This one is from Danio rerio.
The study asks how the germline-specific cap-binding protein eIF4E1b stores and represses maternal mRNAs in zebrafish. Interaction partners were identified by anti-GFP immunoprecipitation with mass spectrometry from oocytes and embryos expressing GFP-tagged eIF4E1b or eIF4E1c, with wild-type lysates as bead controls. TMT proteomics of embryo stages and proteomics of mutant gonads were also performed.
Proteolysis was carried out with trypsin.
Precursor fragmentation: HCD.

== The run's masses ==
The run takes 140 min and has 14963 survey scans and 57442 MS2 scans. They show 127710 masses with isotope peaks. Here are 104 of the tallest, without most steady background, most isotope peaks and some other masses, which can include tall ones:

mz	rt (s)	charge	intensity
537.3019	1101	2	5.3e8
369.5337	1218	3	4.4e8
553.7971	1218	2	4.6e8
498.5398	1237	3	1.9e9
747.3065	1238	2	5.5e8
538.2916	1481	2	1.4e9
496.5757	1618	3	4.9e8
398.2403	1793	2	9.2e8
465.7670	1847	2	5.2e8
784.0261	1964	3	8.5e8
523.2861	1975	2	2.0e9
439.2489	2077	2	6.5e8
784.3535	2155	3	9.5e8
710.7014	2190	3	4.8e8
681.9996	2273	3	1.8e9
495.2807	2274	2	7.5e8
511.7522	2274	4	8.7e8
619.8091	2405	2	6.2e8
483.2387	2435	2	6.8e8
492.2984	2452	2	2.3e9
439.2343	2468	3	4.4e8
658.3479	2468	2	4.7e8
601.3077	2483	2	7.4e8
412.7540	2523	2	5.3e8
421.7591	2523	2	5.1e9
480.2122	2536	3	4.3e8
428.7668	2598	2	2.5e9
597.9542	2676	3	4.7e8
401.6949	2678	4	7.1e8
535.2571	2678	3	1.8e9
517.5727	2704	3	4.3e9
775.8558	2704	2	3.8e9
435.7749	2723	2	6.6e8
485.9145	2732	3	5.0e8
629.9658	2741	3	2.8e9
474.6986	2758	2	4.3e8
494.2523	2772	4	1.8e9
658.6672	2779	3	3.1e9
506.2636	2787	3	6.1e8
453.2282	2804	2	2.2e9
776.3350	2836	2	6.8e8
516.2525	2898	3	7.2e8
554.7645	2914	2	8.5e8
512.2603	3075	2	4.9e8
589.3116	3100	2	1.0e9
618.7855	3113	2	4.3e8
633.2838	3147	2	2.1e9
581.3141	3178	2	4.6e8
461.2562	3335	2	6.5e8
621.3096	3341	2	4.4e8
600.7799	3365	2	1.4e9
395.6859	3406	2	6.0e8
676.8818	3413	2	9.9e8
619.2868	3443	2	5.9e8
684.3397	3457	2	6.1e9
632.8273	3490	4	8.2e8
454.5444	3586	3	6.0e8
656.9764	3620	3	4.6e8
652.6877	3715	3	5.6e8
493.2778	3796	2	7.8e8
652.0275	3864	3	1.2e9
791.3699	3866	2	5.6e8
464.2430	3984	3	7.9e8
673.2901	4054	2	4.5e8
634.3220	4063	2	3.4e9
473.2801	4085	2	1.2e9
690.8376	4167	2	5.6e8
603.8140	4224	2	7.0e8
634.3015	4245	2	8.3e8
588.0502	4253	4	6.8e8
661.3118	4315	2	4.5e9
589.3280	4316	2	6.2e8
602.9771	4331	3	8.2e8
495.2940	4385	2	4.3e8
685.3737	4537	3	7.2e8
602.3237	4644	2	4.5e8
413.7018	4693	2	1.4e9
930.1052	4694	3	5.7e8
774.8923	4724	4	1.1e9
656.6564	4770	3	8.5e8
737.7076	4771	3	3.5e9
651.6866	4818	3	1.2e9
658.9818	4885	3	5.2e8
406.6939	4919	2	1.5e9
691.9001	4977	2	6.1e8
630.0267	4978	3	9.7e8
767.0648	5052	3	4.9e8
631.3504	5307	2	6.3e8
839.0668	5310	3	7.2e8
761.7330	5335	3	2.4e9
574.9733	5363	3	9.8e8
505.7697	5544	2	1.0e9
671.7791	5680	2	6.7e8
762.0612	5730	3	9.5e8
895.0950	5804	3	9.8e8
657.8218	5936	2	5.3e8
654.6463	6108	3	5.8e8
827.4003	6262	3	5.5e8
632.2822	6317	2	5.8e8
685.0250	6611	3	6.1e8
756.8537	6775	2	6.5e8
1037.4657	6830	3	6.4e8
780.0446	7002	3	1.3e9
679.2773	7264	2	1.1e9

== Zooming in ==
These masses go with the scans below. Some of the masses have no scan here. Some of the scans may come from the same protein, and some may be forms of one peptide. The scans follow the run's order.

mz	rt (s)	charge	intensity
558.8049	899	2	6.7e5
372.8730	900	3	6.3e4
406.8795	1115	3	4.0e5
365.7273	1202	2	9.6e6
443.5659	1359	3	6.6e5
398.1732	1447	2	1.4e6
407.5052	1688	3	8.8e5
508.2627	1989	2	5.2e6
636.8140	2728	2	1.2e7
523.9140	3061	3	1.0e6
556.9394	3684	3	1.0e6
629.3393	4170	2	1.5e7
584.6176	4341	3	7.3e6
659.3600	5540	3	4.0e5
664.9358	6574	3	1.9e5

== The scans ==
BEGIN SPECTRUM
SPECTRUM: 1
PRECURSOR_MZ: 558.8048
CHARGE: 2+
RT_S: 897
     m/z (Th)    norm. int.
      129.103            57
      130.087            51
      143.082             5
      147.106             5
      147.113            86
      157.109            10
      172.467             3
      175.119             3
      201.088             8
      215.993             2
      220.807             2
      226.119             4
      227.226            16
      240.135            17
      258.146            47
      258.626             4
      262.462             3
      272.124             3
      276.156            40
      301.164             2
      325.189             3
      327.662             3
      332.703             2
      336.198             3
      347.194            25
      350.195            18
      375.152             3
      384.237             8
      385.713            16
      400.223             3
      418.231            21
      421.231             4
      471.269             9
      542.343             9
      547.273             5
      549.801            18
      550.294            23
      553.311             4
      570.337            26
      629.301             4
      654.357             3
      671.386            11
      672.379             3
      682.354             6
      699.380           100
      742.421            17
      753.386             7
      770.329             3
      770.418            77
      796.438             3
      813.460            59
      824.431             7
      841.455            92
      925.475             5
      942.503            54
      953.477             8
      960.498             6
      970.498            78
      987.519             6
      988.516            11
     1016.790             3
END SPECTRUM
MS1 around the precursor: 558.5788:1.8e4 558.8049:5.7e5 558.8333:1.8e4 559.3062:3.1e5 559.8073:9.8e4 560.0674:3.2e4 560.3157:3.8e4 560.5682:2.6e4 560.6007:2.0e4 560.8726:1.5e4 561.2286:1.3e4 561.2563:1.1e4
Explained peaks: 129.103 y1-H2O, 130.087 y1-NH3, 143.082 int(AA), 147.113 y1, 201.088 int(EA), 258.146 y2-H2O, 272.124 int(EAA), 276.156 y2, 347.194 y3, 350.195 b6++, 384.237 b3, 385.713 b7++, 400.223 y4-H2O, 418.231 y4, 421.231 b8++, 471.269 b4, 542.343 a5, 547.273 y5, 549.801 precursor-H2O++, 550.294 precursor-NH3++, 553.311 b5-NH3, 570.337 b5, 671.386 a6, 682.354 b6-NH3, 699.380 b6, 742.421 a7, 753.386 b7-NH3, 770.418 b7, 813.460 a8, 824.431 b8-NH3, 841.455 b8, 942.503 a9, 953.477 b9-NH3, 960.498 y9, 970.498 b9
Proposed sequence: RQVSVEAAEK
Probability: 99%
Alternatives: none

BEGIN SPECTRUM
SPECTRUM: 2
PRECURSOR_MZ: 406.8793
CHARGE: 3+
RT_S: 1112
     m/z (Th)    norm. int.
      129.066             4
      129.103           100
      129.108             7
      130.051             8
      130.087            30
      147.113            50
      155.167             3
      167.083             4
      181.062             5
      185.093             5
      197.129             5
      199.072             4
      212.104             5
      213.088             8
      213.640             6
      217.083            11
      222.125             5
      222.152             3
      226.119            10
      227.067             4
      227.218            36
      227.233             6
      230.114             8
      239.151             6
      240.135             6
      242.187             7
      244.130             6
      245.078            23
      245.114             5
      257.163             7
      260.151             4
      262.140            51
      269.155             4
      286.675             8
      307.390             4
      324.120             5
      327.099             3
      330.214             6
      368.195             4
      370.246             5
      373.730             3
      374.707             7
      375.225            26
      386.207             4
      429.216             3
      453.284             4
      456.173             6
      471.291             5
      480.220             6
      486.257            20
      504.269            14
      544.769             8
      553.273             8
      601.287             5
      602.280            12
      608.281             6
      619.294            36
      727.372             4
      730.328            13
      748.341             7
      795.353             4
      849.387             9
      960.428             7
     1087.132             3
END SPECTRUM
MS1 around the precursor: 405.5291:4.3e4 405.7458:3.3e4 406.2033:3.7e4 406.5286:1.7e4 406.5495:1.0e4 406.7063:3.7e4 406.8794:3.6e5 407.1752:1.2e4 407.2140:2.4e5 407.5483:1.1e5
Explained peaks: 129.103 y1-H2O, 130.087 y1-NH3, 147.113 y1, 212.104 int(QT-H2O), 217.083 int(ED-CO), 227.067 int(ED-H2O), 230.114 int(QT), 242.187 b2, 244.130 y2-H2O, 245.078 int(ED), 245.114 y2-NH3, 257.163 int(KQ), 262.140 y2, 370.246 b3, 375.225 y3, 453.284 b4-H2O, 471.291 b4, 480.220 y8-H2O++, 486.257 y4-H2O, 504.269 y4, 553.273 y9++, 601.287 y5-H2O, 619.294 y5, 730.328 y6-H2O, 748.341 y6, 849.387 y7
Proposed sequence: LKQTEDELDK
Probability: 99%
Alternatives: none

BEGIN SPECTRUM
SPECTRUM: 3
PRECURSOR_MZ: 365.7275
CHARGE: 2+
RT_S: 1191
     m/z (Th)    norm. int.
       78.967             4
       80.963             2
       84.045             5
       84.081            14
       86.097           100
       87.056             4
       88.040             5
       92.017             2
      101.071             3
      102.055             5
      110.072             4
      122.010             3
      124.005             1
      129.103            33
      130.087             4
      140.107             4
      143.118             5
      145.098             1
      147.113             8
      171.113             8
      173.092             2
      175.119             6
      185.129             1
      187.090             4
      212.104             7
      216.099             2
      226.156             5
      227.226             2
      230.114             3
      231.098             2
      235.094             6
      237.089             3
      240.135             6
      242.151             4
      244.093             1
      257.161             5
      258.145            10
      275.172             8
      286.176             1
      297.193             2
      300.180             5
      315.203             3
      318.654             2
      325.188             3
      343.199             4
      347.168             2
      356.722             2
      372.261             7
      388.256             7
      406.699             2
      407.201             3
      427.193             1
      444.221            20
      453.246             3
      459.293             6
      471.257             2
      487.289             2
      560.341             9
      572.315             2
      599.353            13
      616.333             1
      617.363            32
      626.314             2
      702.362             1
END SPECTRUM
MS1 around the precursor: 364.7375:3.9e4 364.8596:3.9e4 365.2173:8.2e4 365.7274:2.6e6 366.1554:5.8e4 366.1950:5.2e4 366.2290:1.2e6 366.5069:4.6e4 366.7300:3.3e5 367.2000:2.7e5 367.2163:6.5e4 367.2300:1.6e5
Explained peaks: 84.045 imm. Q-NH3, 84.081 imm. K-NH3, 86.097 imm. L/I, 101.071 imm. Q, 129.103 y1-H2O, 130.087 y1-NH3, 143.118 a2, 145.098 int(TA-CO), 147.113 y1, 171.113 b2, 173.092 int(TA), 185.129 int(AL), 212.104 int(GTA-H2O), 230.114 int(GTA), 242.151 int(LQ), 257.161 y2-H2O, 258.145 y2-NH3, 275.172 y2, 286.176 int(TAL), 300.180 y6-H2O++, 315.203 a4, 325.188 b4-H2O, 343.199 b4, 356.722 precursor-H2O++, 388.256 y3, 459.293 y4, 560.341 y5, 599.353 y6-H2O, 617.363 y6
Proposed sequence: LGTALQK
Probability: 99%
Alternatives: none

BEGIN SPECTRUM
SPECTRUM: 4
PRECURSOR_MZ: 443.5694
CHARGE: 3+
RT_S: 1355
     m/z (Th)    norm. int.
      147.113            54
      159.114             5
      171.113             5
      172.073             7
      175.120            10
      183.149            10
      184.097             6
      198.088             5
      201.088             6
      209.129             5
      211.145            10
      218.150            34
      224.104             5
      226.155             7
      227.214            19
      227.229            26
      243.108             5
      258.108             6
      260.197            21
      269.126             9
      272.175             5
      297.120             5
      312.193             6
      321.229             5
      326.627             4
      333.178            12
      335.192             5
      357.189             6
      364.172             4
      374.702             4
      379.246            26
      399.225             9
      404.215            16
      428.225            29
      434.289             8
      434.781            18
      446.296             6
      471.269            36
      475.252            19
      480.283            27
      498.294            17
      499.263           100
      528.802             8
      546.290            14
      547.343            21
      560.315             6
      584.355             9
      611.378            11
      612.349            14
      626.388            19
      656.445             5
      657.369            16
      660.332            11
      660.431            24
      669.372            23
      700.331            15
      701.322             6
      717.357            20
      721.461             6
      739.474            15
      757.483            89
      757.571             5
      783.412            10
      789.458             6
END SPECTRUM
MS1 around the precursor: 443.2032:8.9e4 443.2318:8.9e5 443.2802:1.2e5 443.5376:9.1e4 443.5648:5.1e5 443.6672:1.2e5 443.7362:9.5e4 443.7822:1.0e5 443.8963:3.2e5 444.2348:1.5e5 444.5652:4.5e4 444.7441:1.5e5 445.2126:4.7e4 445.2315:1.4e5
Explained peaks: 147.113 y1, 218.150 y2, 243.108 int(GNA), 258.108 int(AAD), 333.178 y3, 335.192 b7++, 357.189 b3, 404.215 y4, 428.225 b4, 471.269 a5, 475.252 y5, 499.263 b5, 546.290 y6, 584.355 a6, 612.349 b6, 660.332 y7, 669.372 b7, 700.331 y8-NH3, 717.357 y8, 783.412 b8
Proposed sequence: RAEAALGNAAADAK
Probability: 99%
Alternatives: none

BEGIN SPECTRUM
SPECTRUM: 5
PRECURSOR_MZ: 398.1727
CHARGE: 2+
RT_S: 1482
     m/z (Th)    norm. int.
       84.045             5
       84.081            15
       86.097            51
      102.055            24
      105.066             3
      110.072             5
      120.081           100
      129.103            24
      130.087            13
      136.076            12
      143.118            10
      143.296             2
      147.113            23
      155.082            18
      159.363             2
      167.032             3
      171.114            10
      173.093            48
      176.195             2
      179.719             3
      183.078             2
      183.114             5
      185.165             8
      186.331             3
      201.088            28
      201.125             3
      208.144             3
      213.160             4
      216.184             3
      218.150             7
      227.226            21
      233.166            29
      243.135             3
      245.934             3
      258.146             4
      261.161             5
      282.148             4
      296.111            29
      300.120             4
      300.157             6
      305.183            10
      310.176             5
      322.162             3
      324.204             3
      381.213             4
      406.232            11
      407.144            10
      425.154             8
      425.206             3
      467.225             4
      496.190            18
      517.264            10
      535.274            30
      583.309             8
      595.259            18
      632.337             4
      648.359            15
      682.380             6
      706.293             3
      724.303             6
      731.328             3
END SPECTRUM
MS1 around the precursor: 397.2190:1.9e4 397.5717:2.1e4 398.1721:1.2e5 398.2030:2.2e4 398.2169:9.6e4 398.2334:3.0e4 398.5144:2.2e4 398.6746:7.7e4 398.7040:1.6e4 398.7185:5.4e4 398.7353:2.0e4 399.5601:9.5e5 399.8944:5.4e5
Explained peaks: 84.045 imm. E-H2O, 84.081 imm. K-NH3, 102.055 imm. E, 129.103 y1-H2O, 130.087 y1-NH3, 147.113 y1, 173.093 a2, 183.078 b2-H2O, 201.088 b2, 282.148 b3-H2O, 296.111 y2, 300.157 b3, 407.144 y3-H2O, 425.154 y3, 496.190 y4, 595.259 y5, 706.293 y6-H2O, 724.303 y6
Proposed sequence: AEVAEC[+45.9877]K
Probability: 90%
Alternatives: none

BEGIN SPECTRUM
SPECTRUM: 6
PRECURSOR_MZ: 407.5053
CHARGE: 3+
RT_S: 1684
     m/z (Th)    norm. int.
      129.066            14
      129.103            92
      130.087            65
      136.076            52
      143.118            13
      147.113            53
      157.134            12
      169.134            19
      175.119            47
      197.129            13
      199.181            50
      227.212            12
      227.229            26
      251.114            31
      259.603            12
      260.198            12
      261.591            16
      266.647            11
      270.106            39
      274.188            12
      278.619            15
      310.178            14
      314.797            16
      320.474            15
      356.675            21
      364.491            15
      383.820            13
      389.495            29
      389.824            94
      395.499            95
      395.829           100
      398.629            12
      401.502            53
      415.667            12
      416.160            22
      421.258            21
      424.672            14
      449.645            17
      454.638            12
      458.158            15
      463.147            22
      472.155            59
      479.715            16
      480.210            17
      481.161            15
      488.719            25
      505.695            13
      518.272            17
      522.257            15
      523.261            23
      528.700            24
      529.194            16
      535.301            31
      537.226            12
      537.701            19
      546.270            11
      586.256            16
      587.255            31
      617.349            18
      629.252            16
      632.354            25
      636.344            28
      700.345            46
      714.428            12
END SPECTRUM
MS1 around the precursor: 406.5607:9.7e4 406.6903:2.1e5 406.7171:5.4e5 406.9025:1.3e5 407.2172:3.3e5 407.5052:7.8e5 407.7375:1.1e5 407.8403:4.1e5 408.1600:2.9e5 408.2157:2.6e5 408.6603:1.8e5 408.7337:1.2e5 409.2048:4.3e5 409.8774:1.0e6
Explained peaks: 129.103 y1-H2O, 130.087 y1-NH3, 136.076 imm. Y, 147.113 y1, 260.198 y2, 364.491 y8+++, 401.502 precursor-H2O+++, 415.667 y6-H2O++, 416.160 y6-NH3++, 424.672 y6++, 472.155 b7-H2O++, 479.715 y7-H2O++, 480.210 y7-NH3++, 481.161 b7++, 488.719 y7++, 528.700 b8-H2O++, 529.194 b8-NH3++, 537.226 y8-H2O++, 537.701 b8++
Proposed sequence: EDKYEEEIK, carrying a calcium ion in place of two protons (+37.947 Da) at an undetermined site
Probability: 90%
Alternatives: none

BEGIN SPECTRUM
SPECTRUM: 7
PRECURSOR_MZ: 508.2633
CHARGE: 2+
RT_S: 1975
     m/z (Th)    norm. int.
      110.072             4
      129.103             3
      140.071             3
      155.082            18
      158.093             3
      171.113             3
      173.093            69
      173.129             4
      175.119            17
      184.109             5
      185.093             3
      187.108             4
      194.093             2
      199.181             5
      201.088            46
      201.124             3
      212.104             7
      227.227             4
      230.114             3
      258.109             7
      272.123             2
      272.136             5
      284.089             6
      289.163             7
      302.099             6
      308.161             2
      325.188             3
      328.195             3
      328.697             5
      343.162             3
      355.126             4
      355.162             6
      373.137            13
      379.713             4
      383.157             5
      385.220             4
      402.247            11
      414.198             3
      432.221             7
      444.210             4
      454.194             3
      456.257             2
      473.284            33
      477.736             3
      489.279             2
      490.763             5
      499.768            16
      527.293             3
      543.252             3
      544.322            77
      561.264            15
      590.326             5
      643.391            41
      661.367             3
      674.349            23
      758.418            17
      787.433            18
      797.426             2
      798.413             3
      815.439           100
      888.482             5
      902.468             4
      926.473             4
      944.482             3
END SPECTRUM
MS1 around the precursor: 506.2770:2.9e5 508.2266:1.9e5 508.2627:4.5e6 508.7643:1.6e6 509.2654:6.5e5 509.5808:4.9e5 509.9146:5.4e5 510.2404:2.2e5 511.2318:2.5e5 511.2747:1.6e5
Explained peaks: 158.093 y1-NH3, 171.113 int(VA), 173.093 a2, 175.119 y1, 201.088 b2, 230.114 a3, 258.109 b3, 272.123 int(GDV), 272.136 y2-NH3, 284.089 int(EGD-H2O), 289.163 y2, 302.099 int(EGD), 343.162 int(GDVA), 355.126 b4-H2O, 373.137 b4, 379.713 y7++, 385.220 y3-NH3, 402.247 y3, 454.194 b5-H2O, 456.257 y4-NH3, 473.284 y4, 527.293 y5-NH3, 544.322 y5, 643.391 y6, 758.418 y7, 797.426 y8-H2O, 798.413 y8-NH3, 815.439 y8, 926.473 y9-H2O, 944.482 y9
Proposed sequence: AEGDVAALNR
Probability: 99%
Alternatives: none
Apparently also in the isolation window: QTILEQER [z=2] - 432.221 y3, 561.264 y4, 674.349 y5, 787.433 y6, 888.482 y7

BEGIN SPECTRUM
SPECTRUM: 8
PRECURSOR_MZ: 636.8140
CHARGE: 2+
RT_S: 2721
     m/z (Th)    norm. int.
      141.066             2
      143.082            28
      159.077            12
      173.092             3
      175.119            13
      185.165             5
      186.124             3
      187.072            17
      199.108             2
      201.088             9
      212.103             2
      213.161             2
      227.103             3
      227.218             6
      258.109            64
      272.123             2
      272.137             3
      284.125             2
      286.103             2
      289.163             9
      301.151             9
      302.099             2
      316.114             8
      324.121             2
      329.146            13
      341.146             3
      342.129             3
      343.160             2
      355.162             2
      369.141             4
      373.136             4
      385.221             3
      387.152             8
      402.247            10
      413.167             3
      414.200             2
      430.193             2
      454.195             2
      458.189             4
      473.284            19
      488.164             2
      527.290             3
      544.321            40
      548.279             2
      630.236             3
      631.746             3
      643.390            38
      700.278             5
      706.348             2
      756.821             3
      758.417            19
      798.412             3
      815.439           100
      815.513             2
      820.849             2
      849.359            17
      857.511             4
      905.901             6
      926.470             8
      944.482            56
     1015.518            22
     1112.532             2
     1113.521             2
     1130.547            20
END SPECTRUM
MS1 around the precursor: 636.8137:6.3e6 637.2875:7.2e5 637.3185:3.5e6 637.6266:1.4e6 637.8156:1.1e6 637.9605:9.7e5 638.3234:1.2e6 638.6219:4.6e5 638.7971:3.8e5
Against scan 7, the neutral mass is about 257.10 Da heavier. Recurring here: scan 7's y2, y3, y4, y5, y6, y7, y8 and y9. Moved by the same mass: that scan's b2 to 458.189 (b5 here), b4 to 630.236 (b7 here).
Explained peaks: 143.082 b2, 159.077 int(AD-CO), 173.092 int(AE-CO), 175.119 y1, 187.072 int(AD), 201.088 int(AE), 258.109 b3, 272.123 int(GDV), 272.137 y2-NH3, 289.163 y2, 301.151 a4, 302.099 int(EGD), 316.114 int(DAE), 329.146 b4, 343.160 int(GDVA), 373.136 int(DAEG), 385.221 y3-NH3, 387.152 int(ADAE), 402.247 y3, 430.193 a5, 458.189 b5, 473.284 y4, 527.290 y5-NH3, 544.321 y5, 630.236 b7, 643.390 y6, 758.417 y7, 798.412 y8-NH3, 815.439 y8, 926.470 y9-H2O, 944.482 y9, 1015.518 y10, 1112.532 y11-H2O, 1113.521 y11-NH3, 1130.547 y11
Proposed sequence: AADAEGDVAALNR
Probability: 99%
Alternatives: none

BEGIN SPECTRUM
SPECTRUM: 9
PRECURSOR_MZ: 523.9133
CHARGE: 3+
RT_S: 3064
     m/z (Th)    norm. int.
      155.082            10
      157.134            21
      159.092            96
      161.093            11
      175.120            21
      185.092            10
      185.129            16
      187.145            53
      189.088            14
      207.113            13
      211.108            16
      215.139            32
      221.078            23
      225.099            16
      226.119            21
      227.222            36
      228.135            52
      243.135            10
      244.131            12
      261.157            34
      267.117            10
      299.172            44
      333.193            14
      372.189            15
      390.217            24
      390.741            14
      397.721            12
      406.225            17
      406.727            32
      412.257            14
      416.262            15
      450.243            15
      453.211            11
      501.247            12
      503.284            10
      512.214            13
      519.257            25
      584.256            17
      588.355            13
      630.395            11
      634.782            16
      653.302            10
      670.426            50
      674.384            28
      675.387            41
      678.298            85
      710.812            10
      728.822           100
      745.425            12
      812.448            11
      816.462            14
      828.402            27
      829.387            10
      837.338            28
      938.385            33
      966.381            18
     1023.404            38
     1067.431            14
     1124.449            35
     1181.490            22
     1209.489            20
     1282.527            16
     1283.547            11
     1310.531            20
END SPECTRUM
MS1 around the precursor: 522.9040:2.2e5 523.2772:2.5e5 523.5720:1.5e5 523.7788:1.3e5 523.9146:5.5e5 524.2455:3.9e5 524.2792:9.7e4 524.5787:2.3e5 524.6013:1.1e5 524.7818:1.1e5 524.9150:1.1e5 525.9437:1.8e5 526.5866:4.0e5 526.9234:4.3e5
Explained peaks: 159.092 imm. W, 187.145 a2, 215.139 b2, 333.193 y2, 390.217 y3, 453.211 y7++, 501.247 y4-H2O, 519.257 y4, 584.256 y9++, 634.782 y10++, 678.298 y11++, 728.822 y12++
Proposed sequence: ITSTFDRDDEGWK
Probability: 99%
Alternatives: none

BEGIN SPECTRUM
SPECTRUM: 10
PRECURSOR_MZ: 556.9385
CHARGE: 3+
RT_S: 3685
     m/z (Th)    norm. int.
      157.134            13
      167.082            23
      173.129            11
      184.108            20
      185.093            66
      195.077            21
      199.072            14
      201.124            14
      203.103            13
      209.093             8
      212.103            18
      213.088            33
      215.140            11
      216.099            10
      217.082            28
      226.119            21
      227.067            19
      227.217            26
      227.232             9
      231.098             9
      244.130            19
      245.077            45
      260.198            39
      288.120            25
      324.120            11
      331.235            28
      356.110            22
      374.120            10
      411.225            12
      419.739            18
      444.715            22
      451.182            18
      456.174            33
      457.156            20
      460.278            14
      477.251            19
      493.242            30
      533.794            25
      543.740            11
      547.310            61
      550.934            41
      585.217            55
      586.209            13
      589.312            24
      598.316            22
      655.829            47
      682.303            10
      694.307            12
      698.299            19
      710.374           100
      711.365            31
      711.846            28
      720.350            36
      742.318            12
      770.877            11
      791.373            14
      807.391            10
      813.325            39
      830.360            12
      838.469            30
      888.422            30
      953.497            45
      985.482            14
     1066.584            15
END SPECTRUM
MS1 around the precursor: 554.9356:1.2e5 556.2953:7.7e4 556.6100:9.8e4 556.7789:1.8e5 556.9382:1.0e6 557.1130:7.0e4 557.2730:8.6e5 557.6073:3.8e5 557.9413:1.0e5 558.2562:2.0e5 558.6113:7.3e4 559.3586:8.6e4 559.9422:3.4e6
Explained peaks: 199.072 int(SE-H2O), 203.103 int(TE-CO), 212.103 b2-H2O, 213.088 b2-NH3, 217.082 int(SE), 227.067 int(ED-H2O), 231.098 int(TE), 244.130 int(DK), 245.077 int(ED), 260.198 y2, 288.120 int(SEA), 331.235 y3, 356.110 int(EDE-H2O), 374.120 int(EDE), 411.225 y7-NH3++, 419.739 y7++, 451.182 int(YSEA), 456.174 b4-H2O, 457.156 b4-NH3, 460.278 y4, 477.251 y8++, 533.794 y9++, 547.310 y5, 550.934 precursor-H2O+++, 585.217 b5-H2O, 589.312 y10-H2O++, 598.316 y10++, 655.829 y11++, 698.299 b6-H2O, 710.374 y6, 720.350 y12++, 770.877 y13++, 813.325 b7-H2O, 838.469 y7, 953.497 y8, 1066.584 y9
Proposed sequence: QTEDELDKYSEALK
Probability: 99%
Alternatives: none

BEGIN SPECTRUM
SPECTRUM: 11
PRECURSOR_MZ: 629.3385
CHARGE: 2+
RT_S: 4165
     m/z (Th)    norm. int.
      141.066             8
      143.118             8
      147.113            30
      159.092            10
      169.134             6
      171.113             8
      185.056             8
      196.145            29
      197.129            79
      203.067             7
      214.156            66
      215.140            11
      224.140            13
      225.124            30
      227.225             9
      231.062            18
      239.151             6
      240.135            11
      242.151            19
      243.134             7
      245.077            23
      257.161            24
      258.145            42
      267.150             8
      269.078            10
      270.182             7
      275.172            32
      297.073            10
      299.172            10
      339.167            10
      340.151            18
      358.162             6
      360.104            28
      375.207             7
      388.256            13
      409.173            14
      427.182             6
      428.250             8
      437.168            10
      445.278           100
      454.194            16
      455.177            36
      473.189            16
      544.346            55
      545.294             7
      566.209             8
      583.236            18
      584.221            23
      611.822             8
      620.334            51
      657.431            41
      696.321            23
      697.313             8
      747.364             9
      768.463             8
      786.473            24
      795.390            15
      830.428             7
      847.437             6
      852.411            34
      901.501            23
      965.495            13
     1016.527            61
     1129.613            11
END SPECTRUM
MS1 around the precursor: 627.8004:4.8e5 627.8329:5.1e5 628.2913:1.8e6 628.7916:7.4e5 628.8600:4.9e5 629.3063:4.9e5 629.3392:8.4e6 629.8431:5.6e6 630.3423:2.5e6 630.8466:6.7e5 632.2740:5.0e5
Explained peaks: 143.118 int(GL-CO), 147.113 y1, 171.113 int(GL), 203.067 int(DD-CO), 214.156 a2, 215.140 int(EL-CO), 224.140 b2-H2O, 225.124 b2-NH3, 231.062 int(DD), 242.151 b2, 243.134 int(EL), 245.077 int(DE), 257.161 y2-H2O, 258.145 y2-NH3, 270.182 int(LVG), 275.172 y2, 299.172 int(GLQ), 339.167 b3-H2O, 340.151 b3-NH3, 358.162 int(DEL), 360.104 int(DDE), 388.256 y3, 428.250 y4-NH3, 445.278 y4, 454.194 b4-H2O, 455.177 b4-NH3, 473.189 int(LDDE), 544.346 y5, 583.236 b5-H2O, 584.221 b5-NH3, 620.334 precursor-H2O++, 657.431 y6, 696.321 b6-H2O, 768.463 y7-H2O, 786.473 y7, 795.390 b7-H2O, 852.411 b8-H2O, 901.501 y8, 965.495 b9-H2O, 1016.527 y9, 1129.613 y10
Proposed sequence: QLDDELVGLQK
Probability: 99%
Alternatives: none

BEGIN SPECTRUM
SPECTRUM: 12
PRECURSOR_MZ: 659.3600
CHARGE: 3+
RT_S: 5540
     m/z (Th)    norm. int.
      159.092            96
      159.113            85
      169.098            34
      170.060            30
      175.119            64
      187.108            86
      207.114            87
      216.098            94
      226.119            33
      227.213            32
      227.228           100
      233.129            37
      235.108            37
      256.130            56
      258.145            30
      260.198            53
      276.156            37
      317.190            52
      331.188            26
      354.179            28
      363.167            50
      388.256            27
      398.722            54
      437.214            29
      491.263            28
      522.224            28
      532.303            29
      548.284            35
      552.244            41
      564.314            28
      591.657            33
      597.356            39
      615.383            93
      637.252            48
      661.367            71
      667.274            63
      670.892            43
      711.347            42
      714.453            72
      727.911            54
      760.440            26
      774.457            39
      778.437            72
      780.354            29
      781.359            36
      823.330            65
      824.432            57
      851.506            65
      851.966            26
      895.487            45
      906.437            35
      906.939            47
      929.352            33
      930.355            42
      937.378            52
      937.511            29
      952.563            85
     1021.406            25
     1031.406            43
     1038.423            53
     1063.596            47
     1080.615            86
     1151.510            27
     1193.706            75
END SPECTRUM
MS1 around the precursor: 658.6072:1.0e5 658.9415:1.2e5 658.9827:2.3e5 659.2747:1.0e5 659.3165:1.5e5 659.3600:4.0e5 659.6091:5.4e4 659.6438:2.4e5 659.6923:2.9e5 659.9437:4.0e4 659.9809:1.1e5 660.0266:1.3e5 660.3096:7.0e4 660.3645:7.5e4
Explained peaks: 159.113 a2, 169.098 b2-H2O, 187.108 b2, 256.130 b3-H2O, 260.198 y2, 363.167 int(FTN), 388.256 y3, 532.303 y10-NH3++, 597.356 y11++, 615.383 y6, 670.892 y12++, 714.453 y7, 727.911 y13++, 778.437 y14++, 851.506 y8, 851.966 y15++, 895.487 y16++, 952.563 y9, 1063.596 y10-NH3, 1080.615 y10, 1193.706 y11
Proposed sequence: VSSFTNFIQTHVGGIQLK
Probability: 99%
Alternatives: none

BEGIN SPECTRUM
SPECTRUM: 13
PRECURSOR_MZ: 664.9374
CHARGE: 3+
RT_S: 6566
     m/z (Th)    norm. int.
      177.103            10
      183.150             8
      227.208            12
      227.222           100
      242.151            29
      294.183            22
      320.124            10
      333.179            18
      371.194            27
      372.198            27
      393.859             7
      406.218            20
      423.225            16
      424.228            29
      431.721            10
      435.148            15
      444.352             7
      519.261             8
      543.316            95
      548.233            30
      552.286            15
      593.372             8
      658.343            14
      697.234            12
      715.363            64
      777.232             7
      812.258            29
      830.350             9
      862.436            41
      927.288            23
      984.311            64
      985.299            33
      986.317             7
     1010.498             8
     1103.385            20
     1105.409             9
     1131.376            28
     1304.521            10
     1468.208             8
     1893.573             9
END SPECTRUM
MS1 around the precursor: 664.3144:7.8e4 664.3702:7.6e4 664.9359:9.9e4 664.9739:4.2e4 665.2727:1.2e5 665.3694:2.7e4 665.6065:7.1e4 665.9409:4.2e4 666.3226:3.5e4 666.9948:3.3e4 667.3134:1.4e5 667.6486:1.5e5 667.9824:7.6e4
Explained peaks: 320.124 int(DGF), 333.179 y3, 431.721 y8++, 435.148 b3, 543.316 y5, 548.233 b4, 658.343 y6, 697.234 b5, 715.363 y7, 812.258 b6, 862.436 y8, 927.288 b7, 984.311 b8, 1103.385 a9, 1131.376 b9
Proposed sequence: RC[+45.9877]ELC[+45.9877]DDGFFGDPLGEK
Probability: 90%
Alternatives: none

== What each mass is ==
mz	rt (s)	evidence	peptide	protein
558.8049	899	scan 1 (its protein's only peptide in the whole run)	RQVSVEAAEK	rab41 (rests on one peptide)
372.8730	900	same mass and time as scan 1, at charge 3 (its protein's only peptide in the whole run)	RQVSVEAAEK	rab41 (rests on one peptide)
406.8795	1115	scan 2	LKQTEDELDK	tpm4a
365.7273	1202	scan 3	LGTALQK	tpm4a
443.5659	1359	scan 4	RAEAALGNAAADAK	lamc1
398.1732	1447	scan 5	AEVAEC[+45.9877]K	tpm4a
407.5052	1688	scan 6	EDKYEEEIK and a calcium ion in place of two protons (+37.947 Da), position not fixed by the fragments	tpm4a
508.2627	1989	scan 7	AEGDVAALNR	tpm4a
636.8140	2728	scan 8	AADAEGDVAALNR	tpm4a
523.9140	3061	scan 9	ITSTFDRDDEGWK	lamc1
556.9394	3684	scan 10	QTEDELDKYSEALK	tpm4a
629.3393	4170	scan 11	QLDDELVGLQK	tpm4a
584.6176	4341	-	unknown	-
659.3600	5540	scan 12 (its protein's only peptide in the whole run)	VSSFTNFIQTHVGGIQLK	fd15b06 (rests on one peptide)
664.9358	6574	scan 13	RC[+45.9877]ELC[+45.9877]DDGFFGDPLGEK	lamc1

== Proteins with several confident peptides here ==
- Scans 2, 3, 5, 6, 7, 8, 10 and 11: 8 peptides of Tropomyosin 4a (tpm4a, F1R412). These scans cover residues 38-48, 50-65, 78-90, 106-112, 183-189 and 218-226 of its 284 residues.
- Scans 4, 9 and 13: 3 peptides of Laminin subunit gamma-1 (lamc1, Q1LVF0). These scans cover residues 499-511, 787-803 and 1391-1404 of its 1593 residues.